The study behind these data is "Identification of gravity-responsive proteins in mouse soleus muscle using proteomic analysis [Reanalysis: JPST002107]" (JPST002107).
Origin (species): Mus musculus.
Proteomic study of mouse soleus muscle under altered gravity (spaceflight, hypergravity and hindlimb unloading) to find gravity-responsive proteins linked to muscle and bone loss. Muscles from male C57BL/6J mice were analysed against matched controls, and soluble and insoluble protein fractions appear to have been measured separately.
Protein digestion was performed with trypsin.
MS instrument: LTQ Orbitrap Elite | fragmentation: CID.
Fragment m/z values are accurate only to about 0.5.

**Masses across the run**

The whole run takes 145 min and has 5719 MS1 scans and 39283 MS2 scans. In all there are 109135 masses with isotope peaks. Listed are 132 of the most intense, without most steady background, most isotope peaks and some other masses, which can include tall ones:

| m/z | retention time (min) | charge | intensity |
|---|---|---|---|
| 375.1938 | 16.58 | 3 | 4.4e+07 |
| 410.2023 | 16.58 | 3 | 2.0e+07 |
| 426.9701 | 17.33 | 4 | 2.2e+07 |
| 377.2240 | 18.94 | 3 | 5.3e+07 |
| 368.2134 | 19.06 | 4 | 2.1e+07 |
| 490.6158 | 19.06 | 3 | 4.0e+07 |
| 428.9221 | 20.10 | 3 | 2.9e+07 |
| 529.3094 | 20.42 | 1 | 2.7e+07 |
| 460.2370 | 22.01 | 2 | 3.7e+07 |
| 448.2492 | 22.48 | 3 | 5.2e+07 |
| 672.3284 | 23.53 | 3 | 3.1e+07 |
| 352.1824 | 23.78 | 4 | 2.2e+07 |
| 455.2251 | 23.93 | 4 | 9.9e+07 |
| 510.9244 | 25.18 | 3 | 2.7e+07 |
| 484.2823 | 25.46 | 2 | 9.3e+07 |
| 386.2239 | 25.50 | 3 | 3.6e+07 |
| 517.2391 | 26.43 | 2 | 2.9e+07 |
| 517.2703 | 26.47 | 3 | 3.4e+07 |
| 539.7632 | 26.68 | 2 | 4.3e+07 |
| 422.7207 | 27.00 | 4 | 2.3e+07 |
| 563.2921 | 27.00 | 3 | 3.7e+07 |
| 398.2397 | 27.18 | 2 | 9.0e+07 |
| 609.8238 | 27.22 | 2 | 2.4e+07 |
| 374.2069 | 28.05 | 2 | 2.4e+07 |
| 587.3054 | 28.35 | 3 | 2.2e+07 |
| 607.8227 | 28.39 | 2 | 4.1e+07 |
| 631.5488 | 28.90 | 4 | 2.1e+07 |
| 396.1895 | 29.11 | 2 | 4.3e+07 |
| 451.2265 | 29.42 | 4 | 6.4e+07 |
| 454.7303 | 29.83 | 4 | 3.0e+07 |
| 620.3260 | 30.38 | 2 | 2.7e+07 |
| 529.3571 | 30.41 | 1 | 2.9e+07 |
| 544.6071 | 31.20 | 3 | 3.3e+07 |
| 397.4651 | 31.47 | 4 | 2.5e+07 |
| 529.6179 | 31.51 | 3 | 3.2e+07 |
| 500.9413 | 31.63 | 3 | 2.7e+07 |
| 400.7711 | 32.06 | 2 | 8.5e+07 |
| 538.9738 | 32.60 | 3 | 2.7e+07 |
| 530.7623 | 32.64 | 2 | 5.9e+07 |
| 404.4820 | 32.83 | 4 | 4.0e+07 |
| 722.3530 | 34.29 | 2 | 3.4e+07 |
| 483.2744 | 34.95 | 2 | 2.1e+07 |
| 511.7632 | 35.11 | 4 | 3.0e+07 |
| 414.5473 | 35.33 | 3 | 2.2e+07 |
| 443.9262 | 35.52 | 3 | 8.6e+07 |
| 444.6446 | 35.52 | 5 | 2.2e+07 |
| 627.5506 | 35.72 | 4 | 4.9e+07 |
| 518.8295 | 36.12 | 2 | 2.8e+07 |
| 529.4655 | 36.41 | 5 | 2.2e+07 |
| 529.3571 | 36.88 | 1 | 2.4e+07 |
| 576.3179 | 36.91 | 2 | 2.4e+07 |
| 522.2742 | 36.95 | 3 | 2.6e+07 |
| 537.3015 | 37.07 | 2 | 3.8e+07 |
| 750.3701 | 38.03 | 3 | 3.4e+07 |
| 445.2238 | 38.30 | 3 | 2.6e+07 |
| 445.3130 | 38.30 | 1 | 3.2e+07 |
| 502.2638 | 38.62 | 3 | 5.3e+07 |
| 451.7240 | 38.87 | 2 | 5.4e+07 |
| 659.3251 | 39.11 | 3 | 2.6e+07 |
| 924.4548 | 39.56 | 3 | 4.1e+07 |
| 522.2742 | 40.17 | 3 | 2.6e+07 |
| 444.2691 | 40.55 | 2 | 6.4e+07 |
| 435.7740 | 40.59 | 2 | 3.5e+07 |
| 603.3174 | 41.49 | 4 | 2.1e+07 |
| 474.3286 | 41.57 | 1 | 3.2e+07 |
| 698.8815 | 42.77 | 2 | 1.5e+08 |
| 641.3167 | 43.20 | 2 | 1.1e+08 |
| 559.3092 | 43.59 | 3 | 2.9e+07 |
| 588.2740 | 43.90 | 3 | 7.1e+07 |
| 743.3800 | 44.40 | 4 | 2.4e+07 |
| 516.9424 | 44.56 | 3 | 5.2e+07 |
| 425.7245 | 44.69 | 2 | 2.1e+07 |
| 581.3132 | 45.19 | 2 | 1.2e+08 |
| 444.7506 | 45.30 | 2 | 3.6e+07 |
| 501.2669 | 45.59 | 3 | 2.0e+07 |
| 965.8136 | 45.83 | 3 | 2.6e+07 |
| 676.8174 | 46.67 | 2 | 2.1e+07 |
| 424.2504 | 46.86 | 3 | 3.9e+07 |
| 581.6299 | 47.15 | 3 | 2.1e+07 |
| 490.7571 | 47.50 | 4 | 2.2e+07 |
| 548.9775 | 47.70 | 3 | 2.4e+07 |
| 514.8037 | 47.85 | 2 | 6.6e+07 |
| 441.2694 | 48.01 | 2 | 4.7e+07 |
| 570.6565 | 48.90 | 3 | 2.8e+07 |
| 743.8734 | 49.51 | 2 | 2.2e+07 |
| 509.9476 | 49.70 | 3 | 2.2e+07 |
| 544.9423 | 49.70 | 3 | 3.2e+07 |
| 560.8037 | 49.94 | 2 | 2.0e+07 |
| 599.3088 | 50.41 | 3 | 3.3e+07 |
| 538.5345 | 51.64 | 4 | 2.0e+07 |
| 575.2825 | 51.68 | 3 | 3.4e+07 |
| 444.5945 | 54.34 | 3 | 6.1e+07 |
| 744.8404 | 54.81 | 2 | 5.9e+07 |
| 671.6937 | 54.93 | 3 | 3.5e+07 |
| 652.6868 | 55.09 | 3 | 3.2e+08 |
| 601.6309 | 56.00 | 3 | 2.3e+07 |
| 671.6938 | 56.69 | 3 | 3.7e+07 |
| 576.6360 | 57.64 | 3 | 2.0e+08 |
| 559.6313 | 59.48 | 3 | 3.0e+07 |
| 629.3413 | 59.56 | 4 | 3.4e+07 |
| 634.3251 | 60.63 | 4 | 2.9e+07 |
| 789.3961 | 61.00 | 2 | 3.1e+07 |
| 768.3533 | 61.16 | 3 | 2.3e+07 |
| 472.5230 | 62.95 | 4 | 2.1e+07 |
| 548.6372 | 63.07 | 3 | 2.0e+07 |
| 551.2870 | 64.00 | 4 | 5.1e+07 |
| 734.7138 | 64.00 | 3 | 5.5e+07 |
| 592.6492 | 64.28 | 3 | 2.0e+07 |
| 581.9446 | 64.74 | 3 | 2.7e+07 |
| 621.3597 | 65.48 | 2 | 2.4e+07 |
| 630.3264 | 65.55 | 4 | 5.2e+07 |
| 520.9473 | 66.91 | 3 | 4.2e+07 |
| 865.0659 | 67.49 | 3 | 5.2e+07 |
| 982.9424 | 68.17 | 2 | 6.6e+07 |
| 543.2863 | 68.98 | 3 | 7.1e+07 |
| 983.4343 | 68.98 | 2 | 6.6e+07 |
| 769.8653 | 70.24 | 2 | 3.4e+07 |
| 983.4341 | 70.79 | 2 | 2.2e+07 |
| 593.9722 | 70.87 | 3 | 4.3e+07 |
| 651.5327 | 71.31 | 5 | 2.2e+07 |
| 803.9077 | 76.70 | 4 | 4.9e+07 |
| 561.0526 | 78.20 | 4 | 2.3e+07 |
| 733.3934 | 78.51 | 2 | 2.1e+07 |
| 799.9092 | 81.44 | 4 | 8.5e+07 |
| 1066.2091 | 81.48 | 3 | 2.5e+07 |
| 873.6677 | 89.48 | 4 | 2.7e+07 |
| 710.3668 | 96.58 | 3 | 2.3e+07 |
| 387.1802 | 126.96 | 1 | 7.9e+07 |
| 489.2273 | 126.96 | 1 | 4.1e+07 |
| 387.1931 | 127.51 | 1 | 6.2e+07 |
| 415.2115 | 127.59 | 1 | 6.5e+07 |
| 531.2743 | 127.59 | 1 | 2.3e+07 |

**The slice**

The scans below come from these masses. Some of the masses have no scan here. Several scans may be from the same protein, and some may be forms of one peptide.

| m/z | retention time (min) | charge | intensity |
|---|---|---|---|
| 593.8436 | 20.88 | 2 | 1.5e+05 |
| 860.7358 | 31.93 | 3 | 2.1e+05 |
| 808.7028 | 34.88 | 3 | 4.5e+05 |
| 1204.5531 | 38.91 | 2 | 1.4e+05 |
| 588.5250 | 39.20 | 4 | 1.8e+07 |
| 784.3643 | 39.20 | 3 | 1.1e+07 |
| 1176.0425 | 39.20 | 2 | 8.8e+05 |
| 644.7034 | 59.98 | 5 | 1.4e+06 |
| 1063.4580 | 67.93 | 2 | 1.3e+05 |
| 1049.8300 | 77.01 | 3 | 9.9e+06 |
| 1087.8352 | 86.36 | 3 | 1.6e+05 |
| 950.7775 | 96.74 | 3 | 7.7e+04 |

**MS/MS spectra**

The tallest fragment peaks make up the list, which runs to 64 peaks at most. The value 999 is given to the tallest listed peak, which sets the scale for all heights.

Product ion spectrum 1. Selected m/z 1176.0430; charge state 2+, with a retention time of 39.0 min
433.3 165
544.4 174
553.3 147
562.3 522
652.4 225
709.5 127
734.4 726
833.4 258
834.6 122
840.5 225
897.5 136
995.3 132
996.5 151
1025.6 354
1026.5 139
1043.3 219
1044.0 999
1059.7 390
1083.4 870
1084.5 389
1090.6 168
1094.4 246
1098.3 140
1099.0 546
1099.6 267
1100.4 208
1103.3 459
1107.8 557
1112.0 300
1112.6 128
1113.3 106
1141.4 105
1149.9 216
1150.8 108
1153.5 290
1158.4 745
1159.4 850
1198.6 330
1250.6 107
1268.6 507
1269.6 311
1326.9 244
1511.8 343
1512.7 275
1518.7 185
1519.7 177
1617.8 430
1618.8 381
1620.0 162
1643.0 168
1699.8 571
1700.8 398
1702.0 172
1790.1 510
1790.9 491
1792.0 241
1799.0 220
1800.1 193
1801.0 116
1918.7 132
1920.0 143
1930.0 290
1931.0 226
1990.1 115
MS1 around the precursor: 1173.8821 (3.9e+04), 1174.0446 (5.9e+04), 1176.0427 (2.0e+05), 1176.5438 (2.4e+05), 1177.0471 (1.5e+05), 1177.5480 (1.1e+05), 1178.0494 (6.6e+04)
Marked peaks:
- y(20)²⁺, 1044.0
- y(10), 1083.4
- y(7), 734.4
- y(16), 1699.8
- y(21)²⁺, 1107.8
- y(5), 562.3
- b(17), 1790.1
- b(12), 1268.6
- b(17)+i, 1790.9
- b(21)²⁺, 1103.3
- b(15), 1617.8
- y(16)+i, 1700.8
- b(20)²⁺, 1059.7
- y(10)+i, 1084.5
- b(15)+i, 1618.8
- b(10), 1025.6
- y(14), 1511.8
- y(11), 1198.6
- b(12)+i, 1269.6
- b(11), 1153.5
- y(18), 1930.0
- y(14)+i, 1512.7
- y(8), 833.4
- y(12), 1326.9
- y(18)+i, 1931.0
- b(6), 652.4
- b(8), 840.5
- y(17), 1799.0
- y(17)+i, 1800.1
- b(14), 1518.7
- b(14)+i, 1519.7
- y(5)-H2O, 544.4
- y(15), 1643.0
- y(4), 433.3
- y(9), 996.5
- b(5), 553.3
- b(10)+i, 1026.5
- b(9), 897.5
- b(18), 1918.7
- b(7), 709.5
- y(8)+i, 834.6
- b(19), 1990.1
- b(12)-H2O, 1250.6
Peptide call: HQGVMVGMGQKDSYVGDEAQSK
How sure: very strong, 99%
Source protein: Actin, alpha skeletal muscle (Acta1, P68134) (or a close relative)

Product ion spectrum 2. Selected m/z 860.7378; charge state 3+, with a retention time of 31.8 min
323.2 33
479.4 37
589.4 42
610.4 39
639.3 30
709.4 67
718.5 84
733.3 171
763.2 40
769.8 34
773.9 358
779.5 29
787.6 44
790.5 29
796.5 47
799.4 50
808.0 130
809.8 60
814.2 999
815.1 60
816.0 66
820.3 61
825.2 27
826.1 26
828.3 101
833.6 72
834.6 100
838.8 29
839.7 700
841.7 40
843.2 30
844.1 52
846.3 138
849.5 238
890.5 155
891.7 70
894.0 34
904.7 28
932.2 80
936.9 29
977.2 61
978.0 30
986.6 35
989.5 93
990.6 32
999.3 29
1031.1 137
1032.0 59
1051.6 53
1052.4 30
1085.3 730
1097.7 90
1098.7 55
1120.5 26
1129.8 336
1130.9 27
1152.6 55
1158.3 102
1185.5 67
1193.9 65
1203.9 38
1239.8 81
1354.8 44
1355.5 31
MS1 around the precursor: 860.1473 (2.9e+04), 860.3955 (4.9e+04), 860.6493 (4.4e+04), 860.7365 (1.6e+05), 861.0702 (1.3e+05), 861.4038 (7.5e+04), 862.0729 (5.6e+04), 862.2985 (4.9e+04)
Marked peaks:
- y(21)²⁺, 1129.8
- y(13)-H2O²⁺ or y(13)-NH3²⁺, 733.3
- y(8), 890.5
- b(15)²⁺, 846.3
- y(15)²⁺, 834.6
- y(9), 989.5
- y(6), 718.5
- y(11), 1239.8
- b(17)²⁺, 932.2
- y(7), 833.6
- b(6), 709.4
- y(22)²⁺, 1193.9
- y(10), 1152.6
- y(19)²⁺, 1051.6
- y(12), 1354.8
- y(5), 589.4
- b(5), 610.4
- b(22)²⁺, 1203.9
- b(4), 479.4
- b(2), 323.2
- y(9)+i, 990.6
Peptide call: (cam)-HQGVMVGM(ox)GQKDSYVGDEAQSKR
How sure: very weak, 35%
Could also be: H(cam)QGVMVGM(ox)GQKDSYVGDEAQSKR (very weak, 25%); (cam)-HQGVM(ox)VGMGQKDSYVGDEAQSKR (very weak, 5%); something unlisted (very weak, 35%)
Too few site-determining ions to place the modification firmly.
Source protein: Actin, alpha skeletal muscle (Acta1, P68134) (or a close relative), if the peptide is right

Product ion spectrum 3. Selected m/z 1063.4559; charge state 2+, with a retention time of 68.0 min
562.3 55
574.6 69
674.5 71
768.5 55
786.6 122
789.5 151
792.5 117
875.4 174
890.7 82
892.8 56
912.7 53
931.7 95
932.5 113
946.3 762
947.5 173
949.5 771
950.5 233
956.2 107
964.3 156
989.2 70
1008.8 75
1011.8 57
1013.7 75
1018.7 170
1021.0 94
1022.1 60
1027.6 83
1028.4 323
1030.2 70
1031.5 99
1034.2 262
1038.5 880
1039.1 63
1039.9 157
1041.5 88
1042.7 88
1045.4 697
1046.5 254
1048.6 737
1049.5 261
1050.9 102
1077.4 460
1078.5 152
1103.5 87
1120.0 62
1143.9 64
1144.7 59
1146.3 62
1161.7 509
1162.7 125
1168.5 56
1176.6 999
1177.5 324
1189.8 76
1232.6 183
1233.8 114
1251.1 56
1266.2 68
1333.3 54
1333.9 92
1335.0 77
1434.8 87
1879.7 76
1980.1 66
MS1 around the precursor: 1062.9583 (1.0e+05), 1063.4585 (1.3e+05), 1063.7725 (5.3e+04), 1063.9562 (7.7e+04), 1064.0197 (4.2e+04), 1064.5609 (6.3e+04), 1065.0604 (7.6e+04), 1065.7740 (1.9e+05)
Marked peaks:
- y(9), 949.5
- y(10), 1048.6
- y(11), 1161.7
- y(10)+i, 1049.5
- y(9)+i, 950.5
- y(12), 1232.6
- y(8), 789.5
- y(11)+i, 1162.7
- y(12)+i, 1233.8
- y(9)-NH3, 932.5
- y(10)-NH3, 1031.5
- y(13), 1333.9
- y(14), 1434.8
- y(13)+i, 1335.0
- y(7), 674.5
- y(11)-NH3, 1144.7
Peptide call: (carb)-C(cam)DEDETTALVC(cam)DNGSGLVK
How sure: moderate, 65%
Could also be: something unlisted (very weak, 35%)
Source protein: Actin, alpha skeletal muscle (Acta1, P68134), if the peptide is right

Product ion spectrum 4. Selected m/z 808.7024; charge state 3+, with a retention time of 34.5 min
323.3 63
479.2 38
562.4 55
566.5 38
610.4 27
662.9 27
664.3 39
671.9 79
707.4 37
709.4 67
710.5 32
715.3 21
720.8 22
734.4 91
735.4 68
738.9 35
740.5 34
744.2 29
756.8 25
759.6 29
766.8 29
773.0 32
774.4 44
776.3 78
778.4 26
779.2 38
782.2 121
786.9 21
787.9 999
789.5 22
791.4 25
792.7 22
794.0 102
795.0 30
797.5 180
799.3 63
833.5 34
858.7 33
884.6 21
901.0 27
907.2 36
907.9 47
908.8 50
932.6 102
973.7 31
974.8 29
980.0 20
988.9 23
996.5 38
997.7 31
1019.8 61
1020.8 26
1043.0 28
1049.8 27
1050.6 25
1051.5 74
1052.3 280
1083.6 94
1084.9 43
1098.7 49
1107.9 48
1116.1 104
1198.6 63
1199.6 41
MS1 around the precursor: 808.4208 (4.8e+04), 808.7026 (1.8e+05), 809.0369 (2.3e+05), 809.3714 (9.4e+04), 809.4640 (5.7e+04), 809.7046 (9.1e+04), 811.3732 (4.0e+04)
Marked peaks:
- y(10), 1083.6
- y(7), 734.4
- b(6), 709.4
- b(2), 323.3
- y(11), 1198.6
- y(5), 562.4
- b(10), 1098.7
- y(11)+i, 1199.6
- y(8), 833.5
- y(16)²⁺, 858.7
- b(6)+i, 710.5
- y(18)²⁺, 973.7
- b(5), 610.4
Peptide call: (cam)-HQGVMVGM(ox)GQKDSYVGDEAQSK
How sure: weak, 45%
Could also be: H(cam)QGVMVGM(ox)GQKDSYVGDEAQSK (very weak, 25%); something unlisted (very weak, 30%)
Too few site-determining ions to place the modification firmly.
Source protein: Actin, alpha skeletal muscle (Acta1, P68134) (or a close relative), if the peptide is right

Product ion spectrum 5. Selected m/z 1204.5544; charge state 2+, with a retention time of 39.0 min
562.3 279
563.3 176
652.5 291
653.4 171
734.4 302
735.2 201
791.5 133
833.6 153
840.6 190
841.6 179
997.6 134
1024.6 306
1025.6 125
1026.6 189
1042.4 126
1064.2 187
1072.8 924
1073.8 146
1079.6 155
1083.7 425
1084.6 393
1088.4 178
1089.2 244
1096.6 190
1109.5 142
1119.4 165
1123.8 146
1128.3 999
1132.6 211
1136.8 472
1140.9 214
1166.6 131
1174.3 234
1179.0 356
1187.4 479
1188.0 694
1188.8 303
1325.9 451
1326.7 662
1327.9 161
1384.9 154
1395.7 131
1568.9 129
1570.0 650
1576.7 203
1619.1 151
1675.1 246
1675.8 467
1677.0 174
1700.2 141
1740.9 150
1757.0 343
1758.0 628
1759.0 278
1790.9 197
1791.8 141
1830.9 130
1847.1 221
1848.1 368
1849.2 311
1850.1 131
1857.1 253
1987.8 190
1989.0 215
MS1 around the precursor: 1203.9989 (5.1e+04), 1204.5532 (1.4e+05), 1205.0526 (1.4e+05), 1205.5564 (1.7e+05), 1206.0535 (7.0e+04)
Marked peaks:
- b(12), 1325.9
- y(10), 1083.7
- y(16), 1757.0
- y(7), 734.4
- b(6), 652.5
- y(5), 562.3
- b(15), 1675.1
- b(17), 1847.1
- b(8), 840.6
- b(20)²⁺, 1088.4
- y(8), 833.6
- a(10), 997.6
- b(13)-NH3, 1395.7
- y(14), 1568.9
Peptide call: HQGVMVGMGQK(cam)DSYVGDEAQSK
How sure: very weak, 25%
Could also be: HQGVMVGMGQKD(cam)SYVGDEAQSK (very weak, 10%); something unlisted (moderate, 65%)
Too few site-determining ions to place the modification firmly.
Source protein: Actin, alpha skeletal muscle (Acta1, P68134) (or a close relative), if the peptide is right

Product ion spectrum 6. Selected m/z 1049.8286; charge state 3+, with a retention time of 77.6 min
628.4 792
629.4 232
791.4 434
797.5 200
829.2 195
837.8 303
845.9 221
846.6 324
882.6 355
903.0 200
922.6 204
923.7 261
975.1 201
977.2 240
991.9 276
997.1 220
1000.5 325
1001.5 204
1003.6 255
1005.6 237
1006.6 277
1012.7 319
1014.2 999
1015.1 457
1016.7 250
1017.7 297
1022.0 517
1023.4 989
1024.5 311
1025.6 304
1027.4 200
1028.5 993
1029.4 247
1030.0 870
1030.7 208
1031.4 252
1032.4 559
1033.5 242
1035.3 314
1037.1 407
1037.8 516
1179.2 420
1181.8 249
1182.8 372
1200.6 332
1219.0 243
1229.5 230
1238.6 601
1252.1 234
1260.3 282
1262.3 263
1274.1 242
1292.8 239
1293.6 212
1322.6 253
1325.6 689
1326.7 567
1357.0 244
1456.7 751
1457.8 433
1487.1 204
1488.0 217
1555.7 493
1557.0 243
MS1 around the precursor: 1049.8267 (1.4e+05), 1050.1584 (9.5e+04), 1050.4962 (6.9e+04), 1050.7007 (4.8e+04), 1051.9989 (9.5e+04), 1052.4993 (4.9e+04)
Marked peaks:
- y(9), 1023.4
- y(6), 628.4
- y(14), 1456.7
- y(13), 1325.6
- y(12), 1238.6
- y(13)+i, 1326.7
- y(15), 1555.7
- y(7), 791.4
- y(14)+i, 1457.8
- b(21)²⁺, 1179.2
- b(8)-NH3 or y(19)-H2O²⁺, 1000.5
- b(14)²⁺, 846.6
- b(18)²⁺, 1012.7
- y(9)+i, 1024.5
- b(27)³⁺, 991.9
- b(18)-H2O²⁺, 1003.6
- y(24)²⁺, 1322.6
- y(6)+i, 629.4
- y(8), 922.6
- b(27)²⁺, 1487.1
- b(17)-H2O²⁺, 975.1
- b(15)-H2O²⁺, 903.0
Peptide call: C(cam)DIDIR(cit)KDLYANNVMSGGTTMYPGIADR
How sure: very weak, 35%
Could also be: C(cam)DIDIRKDLYAN(deam)NVMSGGTTMYPGIADR (very weak, 20%); C(cam)DIDIRKDLYANNVMSGGTTMYPGIADR as its M+1 isotope (very weak, 20%); C(cam)DIDIRKDLYANN(deam)VMSGGTTMYPGIADR (very weak, 15%)
Source protein: Actin, alpha skeletal muscle (Acta1, P68134)

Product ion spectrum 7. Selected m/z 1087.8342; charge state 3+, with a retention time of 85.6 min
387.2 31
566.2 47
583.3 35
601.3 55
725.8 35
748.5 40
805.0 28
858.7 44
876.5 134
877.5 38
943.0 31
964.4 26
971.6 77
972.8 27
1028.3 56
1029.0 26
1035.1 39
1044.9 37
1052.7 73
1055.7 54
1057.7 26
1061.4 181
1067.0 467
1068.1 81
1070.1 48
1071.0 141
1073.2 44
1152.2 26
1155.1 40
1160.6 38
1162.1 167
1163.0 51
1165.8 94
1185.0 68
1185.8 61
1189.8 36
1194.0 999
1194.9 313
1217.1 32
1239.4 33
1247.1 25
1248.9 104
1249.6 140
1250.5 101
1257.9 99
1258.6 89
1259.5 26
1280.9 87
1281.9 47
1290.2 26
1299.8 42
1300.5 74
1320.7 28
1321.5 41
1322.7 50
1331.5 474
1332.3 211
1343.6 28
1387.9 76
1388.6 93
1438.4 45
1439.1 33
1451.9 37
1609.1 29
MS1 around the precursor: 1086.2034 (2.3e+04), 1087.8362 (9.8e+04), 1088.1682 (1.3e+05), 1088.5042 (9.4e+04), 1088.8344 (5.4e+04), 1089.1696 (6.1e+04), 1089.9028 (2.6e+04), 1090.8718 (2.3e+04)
Marked peaks:
- y(21)²⁺, 1194.0
- y(23)²⁺, 1331.5
- b(7), 876.5
- y(22)-H2O²⁺ or y(22)-NH3²⁺, 1248.9
- y(22)²⁺, 1257.9
- y(10), 1280.9
- y(17)²⁺, 971.6
- y(24)²⁺, 1387.9
- b(5), 601.3
- y(10)+i, 1281.9
- y(25)²⁺, 1438.4
- b(6), 748.5
- b(7)+i, 877.5
- b(5)-H2O, 583.3
- y(16)²⁺, 943.0
- b(3), 387.2
- y(14)²⁺, 805.0
- b(11), 1320.7
Peptide call: C(cam)PETLFQPSFIGM(ox)ESAGIH(cam)ETTYNSIMK
How sure: very weak, 20%
Could also be: C(cam)PETLFQPSFIGM(ox)ESAGIHETTYNSIM(cam)K (very weak, 5%); C(cam)PETLFQPSFIGM(ox)ESAGIHE(cam)TTYNSIMK (very weak, 5%); something unlisted (moderate, 70%)
Too few site-determining ions to place the modification firmly.
Source protein: Actin, alpha skeletal muscle (Acta1, P68134) (or a close relative), if the peptide is right

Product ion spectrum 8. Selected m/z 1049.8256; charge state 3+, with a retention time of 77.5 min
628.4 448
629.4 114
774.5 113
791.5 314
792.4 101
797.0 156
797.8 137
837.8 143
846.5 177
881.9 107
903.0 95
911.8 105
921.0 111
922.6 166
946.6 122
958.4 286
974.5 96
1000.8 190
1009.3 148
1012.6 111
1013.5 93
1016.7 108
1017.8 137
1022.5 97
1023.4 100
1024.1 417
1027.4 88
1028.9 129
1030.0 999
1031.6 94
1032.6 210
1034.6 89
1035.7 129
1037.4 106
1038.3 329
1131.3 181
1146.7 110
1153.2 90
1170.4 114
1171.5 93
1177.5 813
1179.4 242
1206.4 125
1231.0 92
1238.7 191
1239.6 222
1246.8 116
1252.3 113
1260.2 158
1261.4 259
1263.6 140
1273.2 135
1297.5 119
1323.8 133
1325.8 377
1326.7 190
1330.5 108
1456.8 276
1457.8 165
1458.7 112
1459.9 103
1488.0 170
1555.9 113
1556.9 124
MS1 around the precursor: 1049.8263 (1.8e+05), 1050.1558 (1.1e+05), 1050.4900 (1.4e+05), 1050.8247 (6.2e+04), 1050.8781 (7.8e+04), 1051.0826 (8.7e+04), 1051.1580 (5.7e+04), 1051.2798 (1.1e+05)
Marked peaks:
- y(6), 628.4
- y(13), 1325.8
- y(7), 791.5
- y(14), 1456.8
- y(12), 1238.7
- y(13)+i, 1326.7
- b(14)²⁺, 846.5
- y(8), 922.6
- y(14)+i, 1457.8
- b(13)²⁺, 797.0
- y(15)+i, 1556.9
- b(16)-H2O²⁺, 946.6
- y(6)+i, 629.4
- y(7)-NH3, 774.5
- y(15), 1555.9
- b(18)²⁺, 1012.6
- b(8), 1016.7
- y(7)+i, 792.4
- y(9), 1023.4
- b(15)-H2O²⁺, 903.0
Peptide call: C(cam)DIDIRKDLYANN(deam)VMSGGTTMYPGIADR
How sure: very weak, 20%
Could also be: C(cam)DIDIRKDLYAN(deam)NVMSGGTTMYPGIADR (very weak, 15%); something unlisted (moderate, 65%)
Too few site-determining ions to place the modification firmly.
Source protein: Actin, alpha skeletal muscle (Acta1, P68134), if the peptide is right

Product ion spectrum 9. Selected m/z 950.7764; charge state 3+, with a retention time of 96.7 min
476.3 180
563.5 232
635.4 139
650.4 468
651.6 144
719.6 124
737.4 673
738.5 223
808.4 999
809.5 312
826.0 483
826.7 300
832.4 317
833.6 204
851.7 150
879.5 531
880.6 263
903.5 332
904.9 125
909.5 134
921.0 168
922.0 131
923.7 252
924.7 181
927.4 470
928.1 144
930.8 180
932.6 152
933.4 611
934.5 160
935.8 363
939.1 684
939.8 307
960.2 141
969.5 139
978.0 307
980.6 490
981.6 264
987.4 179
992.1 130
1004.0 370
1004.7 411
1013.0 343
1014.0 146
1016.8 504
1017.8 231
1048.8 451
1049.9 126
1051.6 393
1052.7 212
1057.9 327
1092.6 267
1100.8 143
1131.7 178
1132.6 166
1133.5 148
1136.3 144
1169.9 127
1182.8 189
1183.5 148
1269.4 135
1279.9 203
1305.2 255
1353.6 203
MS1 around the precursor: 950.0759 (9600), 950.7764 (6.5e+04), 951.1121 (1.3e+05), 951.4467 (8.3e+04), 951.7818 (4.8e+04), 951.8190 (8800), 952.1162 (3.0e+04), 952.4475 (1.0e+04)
Marked peaks:
- y(8), 808.4
- y(7), 737.4
- y(9), 879.5
- y(10), 980.6
- b(13)-H2O²⁺, 826.0
- y(6), 650.4
- y(11), 1051.6
- b(15)²⁺, 935.8
- b(17)-H2O²⁺, 1013.0
- b(7)-H2O, 903.5
- b(18)²⁺, 1057.9
- b(6)-H2O, 832.4
- y(8)+i, 809.5
- y(10)+i, 981.6
- y(9)+i, 880.6
- y(5), 563.5
- y(7)+i, 738.5
- y(11)+i, 1052.7
- b(6)-H2O+i, 833.6
- y(12), 1182.8
- y(4), 476.3
- y(16)²⁺, 851.7
- y(19)-H2O²⁺, 992.1
Peptide call: EK(cam)LC(cam)YVALDFENEMATAASSSSLEK
How sure: very weak, 20%
Could also be: (cam)-EKLC(cam)YVALDFENEMATAASSSSLEK (very weak, 10%); E(cam)KLC(cam)YVALDFENEMATAASSSSLEK (very weak, 5%); something unlisted (moderate, 65%)
Too few site-determining ions to place the modification firmly.
Source protein: Actin, alpha skeletal muscle (Acta1, P68134) (or a close relative), if the peptide is right

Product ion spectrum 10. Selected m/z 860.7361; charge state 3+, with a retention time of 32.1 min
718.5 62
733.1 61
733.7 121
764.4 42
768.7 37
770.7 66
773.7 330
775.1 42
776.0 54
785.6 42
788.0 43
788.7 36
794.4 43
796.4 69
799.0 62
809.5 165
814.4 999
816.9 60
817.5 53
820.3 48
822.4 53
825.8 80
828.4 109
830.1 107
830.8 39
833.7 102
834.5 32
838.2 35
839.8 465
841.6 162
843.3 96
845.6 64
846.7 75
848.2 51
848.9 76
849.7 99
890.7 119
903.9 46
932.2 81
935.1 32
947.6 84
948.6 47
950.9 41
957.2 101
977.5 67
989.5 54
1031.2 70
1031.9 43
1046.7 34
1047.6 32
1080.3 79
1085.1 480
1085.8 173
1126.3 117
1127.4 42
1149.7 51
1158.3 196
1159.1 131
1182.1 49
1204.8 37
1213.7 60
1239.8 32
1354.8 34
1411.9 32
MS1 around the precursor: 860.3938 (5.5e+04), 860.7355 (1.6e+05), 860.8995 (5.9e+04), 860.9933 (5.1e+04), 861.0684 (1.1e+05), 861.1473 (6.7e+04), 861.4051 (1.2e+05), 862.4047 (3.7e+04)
Marked peaks:
- y(21)²⁺, 1158.3
- a(8), 828.4
- y(7), 833.7
- y(17)²⁺, 957.2
- b(17)²⁺, 932.2
- b(14)²⁺, 796.4
- y(6), 718.5
- y(9), 989.5
Peptide call: HQGVM(ox)VGMGQK(cam)DSYVGDEAQSKR
How sure: very weak, 30%
Could also be: (cam)-HQGVM(ox)VGMGQKDSYVGDEAQSKR (very weak, 10%); HQGVM(ox)VGM(cam)GQKDSYVGDEAQSKR (very weak, 10%); HQGVM(ox)VGMGQKD(cam)SYVGDEAQSKR (very weak, 5%); something unlisted (weak, 45%)
Too few site-determining ions to place the modification firmly.
Source protein: Actin, alpha skeletal muscle (Acta1, P68134) (or a close relative), if the peptide is right

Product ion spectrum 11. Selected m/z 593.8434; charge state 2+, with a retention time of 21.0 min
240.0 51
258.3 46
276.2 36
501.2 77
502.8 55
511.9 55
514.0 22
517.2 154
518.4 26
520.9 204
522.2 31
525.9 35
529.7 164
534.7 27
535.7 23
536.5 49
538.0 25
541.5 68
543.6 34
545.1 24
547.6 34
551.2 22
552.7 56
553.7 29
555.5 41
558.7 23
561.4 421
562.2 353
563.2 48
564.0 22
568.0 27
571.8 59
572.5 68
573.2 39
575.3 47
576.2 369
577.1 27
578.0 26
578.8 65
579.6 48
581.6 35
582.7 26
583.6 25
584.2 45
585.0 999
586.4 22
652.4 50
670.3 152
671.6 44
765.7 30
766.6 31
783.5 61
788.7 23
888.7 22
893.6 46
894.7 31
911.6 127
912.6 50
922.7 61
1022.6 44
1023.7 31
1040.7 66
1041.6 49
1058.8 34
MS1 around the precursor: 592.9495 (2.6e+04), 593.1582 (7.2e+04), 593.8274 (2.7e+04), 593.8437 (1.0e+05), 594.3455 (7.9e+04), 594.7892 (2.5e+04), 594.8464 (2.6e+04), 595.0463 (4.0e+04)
Marked peaks:
- precursor-H2O²⁺, 585.0
- b(8)²⁺, 520.9
- y(4), 517.2
- b(5), 670.3
- b(7), 911.6
- b(8), 1040.7
- b(6), 783.5
- b(7)+i, 912.6
- b(5)-H2O, 652.4
- b(8)+i, 1041.6
- b(7)-H2O, 893.6
- y(2)-H2O, 258.3
- b(8)-H2O, 1022.6
- b(4), 555.5
- y(2), 276.2
- b(7)-H2O+i, 894.7
- b(8)-H2O+i, 1023.7
- y(4)+i, 518.4
Peptide call: (cam)-EIVRDIKEK
How sure: weak, 55%
Could also be: E(cam)IVRDIKEK (very weak, 5%); something unlisted (weak, 40%)
Too few site-determining ions to place the modification firmly.
Source protein: Actin, alpha skeletal muscle (Acta1, P68134) (or a close relative), if the peptide is right

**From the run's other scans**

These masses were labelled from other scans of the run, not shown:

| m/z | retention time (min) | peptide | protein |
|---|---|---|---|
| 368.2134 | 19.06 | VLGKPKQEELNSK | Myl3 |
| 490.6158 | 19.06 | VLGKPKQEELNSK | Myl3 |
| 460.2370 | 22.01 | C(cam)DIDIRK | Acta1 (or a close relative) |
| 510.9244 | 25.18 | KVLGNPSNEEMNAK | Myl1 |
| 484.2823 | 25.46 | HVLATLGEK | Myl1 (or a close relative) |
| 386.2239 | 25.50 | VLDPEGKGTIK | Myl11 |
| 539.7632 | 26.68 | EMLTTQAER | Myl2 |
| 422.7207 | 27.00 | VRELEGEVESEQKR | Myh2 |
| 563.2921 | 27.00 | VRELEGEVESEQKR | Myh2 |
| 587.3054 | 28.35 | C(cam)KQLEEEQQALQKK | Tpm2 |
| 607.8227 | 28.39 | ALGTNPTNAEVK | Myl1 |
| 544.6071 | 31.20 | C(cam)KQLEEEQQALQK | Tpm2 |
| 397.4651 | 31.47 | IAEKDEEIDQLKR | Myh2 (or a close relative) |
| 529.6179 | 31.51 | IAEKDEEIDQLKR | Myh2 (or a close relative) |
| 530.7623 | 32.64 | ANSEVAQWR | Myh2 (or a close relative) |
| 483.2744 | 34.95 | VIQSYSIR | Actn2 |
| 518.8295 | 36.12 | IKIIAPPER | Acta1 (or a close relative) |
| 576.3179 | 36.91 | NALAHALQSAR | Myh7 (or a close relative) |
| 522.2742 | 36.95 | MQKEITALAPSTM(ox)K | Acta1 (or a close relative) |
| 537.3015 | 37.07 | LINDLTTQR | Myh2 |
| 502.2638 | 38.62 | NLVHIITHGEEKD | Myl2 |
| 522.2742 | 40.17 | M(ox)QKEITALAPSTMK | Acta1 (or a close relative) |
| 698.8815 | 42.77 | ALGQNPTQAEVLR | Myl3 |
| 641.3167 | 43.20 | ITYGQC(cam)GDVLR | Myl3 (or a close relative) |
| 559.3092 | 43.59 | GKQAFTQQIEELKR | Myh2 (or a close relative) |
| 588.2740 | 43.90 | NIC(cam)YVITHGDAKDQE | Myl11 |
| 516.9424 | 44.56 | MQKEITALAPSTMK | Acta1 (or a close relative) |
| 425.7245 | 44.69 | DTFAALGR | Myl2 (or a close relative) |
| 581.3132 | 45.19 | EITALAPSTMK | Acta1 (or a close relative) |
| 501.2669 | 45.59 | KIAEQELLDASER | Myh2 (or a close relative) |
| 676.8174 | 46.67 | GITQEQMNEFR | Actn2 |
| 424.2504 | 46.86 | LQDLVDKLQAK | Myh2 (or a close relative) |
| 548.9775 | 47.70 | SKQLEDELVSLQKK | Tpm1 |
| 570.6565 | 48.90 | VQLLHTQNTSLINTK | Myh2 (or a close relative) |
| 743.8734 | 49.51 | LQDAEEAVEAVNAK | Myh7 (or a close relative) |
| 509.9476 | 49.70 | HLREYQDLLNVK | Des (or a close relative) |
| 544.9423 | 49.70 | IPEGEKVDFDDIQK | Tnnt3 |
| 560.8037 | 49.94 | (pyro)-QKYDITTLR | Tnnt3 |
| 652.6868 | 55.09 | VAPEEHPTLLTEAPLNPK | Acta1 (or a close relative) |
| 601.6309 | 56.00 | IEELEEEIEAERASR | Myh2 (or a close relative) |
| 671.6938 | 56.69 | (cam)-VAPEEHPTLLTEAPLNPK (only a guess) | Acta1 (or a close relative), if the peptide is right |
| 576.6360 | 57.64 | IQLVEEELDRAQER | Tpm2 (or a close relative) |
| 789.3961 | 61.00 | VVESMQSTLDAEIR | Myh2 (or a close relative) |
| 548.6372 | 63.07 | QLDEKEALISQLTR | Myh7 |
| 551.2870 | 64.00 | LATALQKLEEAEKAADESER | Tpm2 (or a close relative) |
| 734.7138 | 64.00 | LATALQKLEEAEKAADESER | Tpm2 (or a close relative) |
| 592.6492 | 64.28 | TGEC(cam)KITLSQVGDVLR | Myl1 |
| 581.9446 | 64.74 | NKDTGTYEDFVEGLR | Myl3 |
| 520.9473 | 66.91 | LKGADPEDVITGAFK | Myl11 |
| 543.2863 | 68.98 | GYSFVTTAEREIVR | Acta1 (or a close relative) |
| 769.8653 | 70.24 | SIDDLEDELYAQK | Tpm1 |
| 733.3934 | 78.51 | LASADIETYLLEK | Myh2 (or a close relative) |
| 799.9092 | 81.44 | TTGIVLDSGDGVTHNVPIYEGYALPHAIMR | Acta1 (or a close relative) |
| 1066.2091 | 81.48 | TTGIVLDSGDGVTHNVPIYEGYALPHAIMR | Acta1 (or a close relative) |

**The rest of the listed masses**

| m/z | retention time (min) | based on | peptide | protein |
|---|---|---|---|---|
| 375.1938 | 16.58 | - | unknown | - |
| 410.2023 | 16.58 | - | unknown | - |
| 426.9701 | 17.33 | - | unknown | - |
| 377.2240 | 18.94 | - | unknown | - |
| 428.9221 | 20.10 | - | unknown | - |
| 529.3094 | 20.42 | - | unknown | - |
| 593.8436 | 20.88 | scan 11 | (cam)-EIVRDIKEK (uncertain) | Acta1 (or a close relative), if the peptide is right |
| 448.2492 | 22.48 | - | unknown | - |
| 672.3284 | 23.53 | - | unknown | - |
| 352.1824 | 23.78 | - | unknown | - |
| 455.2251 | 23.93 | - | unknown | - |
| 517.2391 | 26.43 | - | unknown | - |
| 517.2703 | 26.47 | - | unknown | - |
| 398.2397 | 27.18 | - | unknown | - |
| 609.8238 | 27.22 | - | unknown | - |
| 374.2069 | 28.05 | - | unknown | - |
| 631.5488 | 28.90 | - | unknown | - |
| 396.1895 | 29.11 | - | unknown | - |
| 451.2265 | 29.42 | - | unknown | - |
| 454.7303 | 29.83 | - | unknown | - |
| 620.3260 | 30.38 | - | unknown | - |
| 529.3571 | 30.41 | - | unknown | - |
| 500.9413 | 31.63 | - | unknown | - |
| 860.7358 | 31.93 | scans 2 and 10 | (cam)-HQGVMVGM(ox)GQKDSYVGDEAQSKR (only a guess) | Acta1 (or a close relative), if the peptide is right |
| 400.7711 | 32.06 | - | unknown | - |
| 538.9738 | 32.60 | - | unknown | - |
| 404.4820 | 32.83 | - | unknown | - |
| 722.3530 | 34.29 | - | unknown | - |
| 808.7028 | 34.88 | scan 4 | (cam)-HQGVMVGM(ox)GQKDSYVGDEAQSK (only a guess) | Acta1 (or a close relative), if the peptide is right |
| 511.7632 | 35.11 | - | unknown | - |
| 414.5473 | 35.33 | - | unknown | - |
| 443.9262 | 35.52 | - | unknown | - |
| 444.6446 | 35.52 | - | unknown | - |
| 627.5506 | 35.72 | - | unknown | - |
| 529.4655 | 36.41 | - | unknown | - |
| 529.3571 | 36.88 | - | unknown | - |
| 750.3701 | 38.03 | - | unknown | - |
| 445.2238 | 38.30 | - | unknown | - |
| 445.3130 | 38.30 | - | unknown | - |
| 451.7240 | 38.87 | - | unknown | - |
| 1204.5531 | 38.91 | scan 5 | HQGVMVGMGQK(cam)DSYVGDEAQSK (only a guess) | Acta1 (or a close relative), if the peptide is right |
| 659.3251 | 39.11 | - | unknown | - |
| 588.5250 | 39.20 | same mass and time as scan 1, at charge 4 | HQGVMVGMGQKDSYVGDEAQSK | Acta1 (or a close relative) |
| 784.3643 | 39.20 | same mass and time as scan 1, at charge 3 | HQGVMVGMGQKDSYVGDEAQSK | Acta1 (or a close relative) |
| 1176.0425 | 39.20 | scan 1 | HQGVMVGMGQKDSYVGDEAQSK | Acta1 (or a close relative) |
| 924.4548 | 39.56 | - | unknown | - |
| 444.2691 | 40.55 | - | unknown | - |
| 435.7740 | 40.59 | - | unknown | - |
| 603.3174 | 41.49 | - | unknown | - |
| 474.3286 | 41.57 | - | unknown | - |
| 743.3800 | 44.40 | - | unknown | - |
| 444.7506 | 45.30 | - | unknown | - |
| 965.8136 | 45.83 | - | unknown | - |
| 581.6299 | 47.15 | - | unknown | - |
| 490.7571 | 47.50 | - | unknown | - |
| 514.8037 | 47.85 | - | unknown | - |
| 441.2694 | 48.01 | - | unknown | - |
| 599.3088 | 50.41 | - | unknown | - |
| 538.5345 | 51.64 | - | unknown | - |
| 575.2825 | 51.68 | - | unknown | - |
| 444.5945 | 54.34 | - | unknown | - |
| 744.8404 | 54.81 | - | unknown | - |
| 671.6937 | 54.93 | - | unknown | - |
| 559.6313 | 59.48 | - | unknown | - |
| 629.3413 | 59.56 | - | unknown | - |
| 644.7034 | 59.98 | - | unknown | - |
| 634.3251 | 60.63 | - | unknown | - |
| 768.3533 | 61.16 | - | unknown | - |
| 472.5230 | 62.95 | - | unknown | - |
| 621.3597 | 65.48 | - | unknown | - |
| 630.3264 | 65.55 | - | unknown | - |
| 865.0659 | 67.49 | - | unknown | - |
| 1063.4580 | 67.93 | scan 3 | (carb)-C(cam)DEDETTALVC(cam)DNGSGLVK (uncertain) | Acta1, if the peptide is right |
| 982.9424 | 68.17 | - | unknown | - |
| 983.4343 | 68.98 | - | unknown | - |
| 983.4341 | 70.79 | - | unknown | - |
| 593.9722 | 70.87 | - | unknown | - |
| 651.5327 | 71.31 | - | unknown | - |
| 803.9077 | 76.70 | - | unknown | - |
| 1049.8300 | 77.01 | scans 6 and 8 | C(cam)DIDIR(cit)KDLYANNVMSGGTTMYPGIADR (modification uncertain) | Acta1 |
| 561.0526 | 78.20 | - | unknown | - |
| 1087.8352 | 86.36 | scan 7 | C(cam)PETLFQPSFIGM(ox)ESAGIH(cam)ETTYNSIMK (only a guess) | Acta1 (or a close relative), if the peptide is right |
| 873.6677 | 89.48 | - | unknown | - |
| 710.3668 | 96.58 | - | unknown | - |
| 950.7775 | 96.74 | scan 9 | EK(cam)LC(cam)YVALDFENEMATAASSSSLEK (only a guess) | Acta1 (or a close relative), if the peptide is right |
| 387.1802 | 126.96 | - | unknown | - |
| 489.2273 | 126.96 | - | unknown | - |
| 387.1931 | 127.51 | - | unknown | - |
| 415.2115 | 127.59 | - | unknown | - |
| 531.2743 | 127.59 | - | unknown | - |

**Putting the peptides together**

- Scans 1 and 6: 2 peptides of Actin, alpha skeletal muscle (Acta1, P68134). These scans cover residues 42-63 and 287-314 of its 377 residues. 1 of the peptides could also come from a close relative. Scans 2, 3, 4, 5, 7, 8, 9, 10 and 11 may belong here too.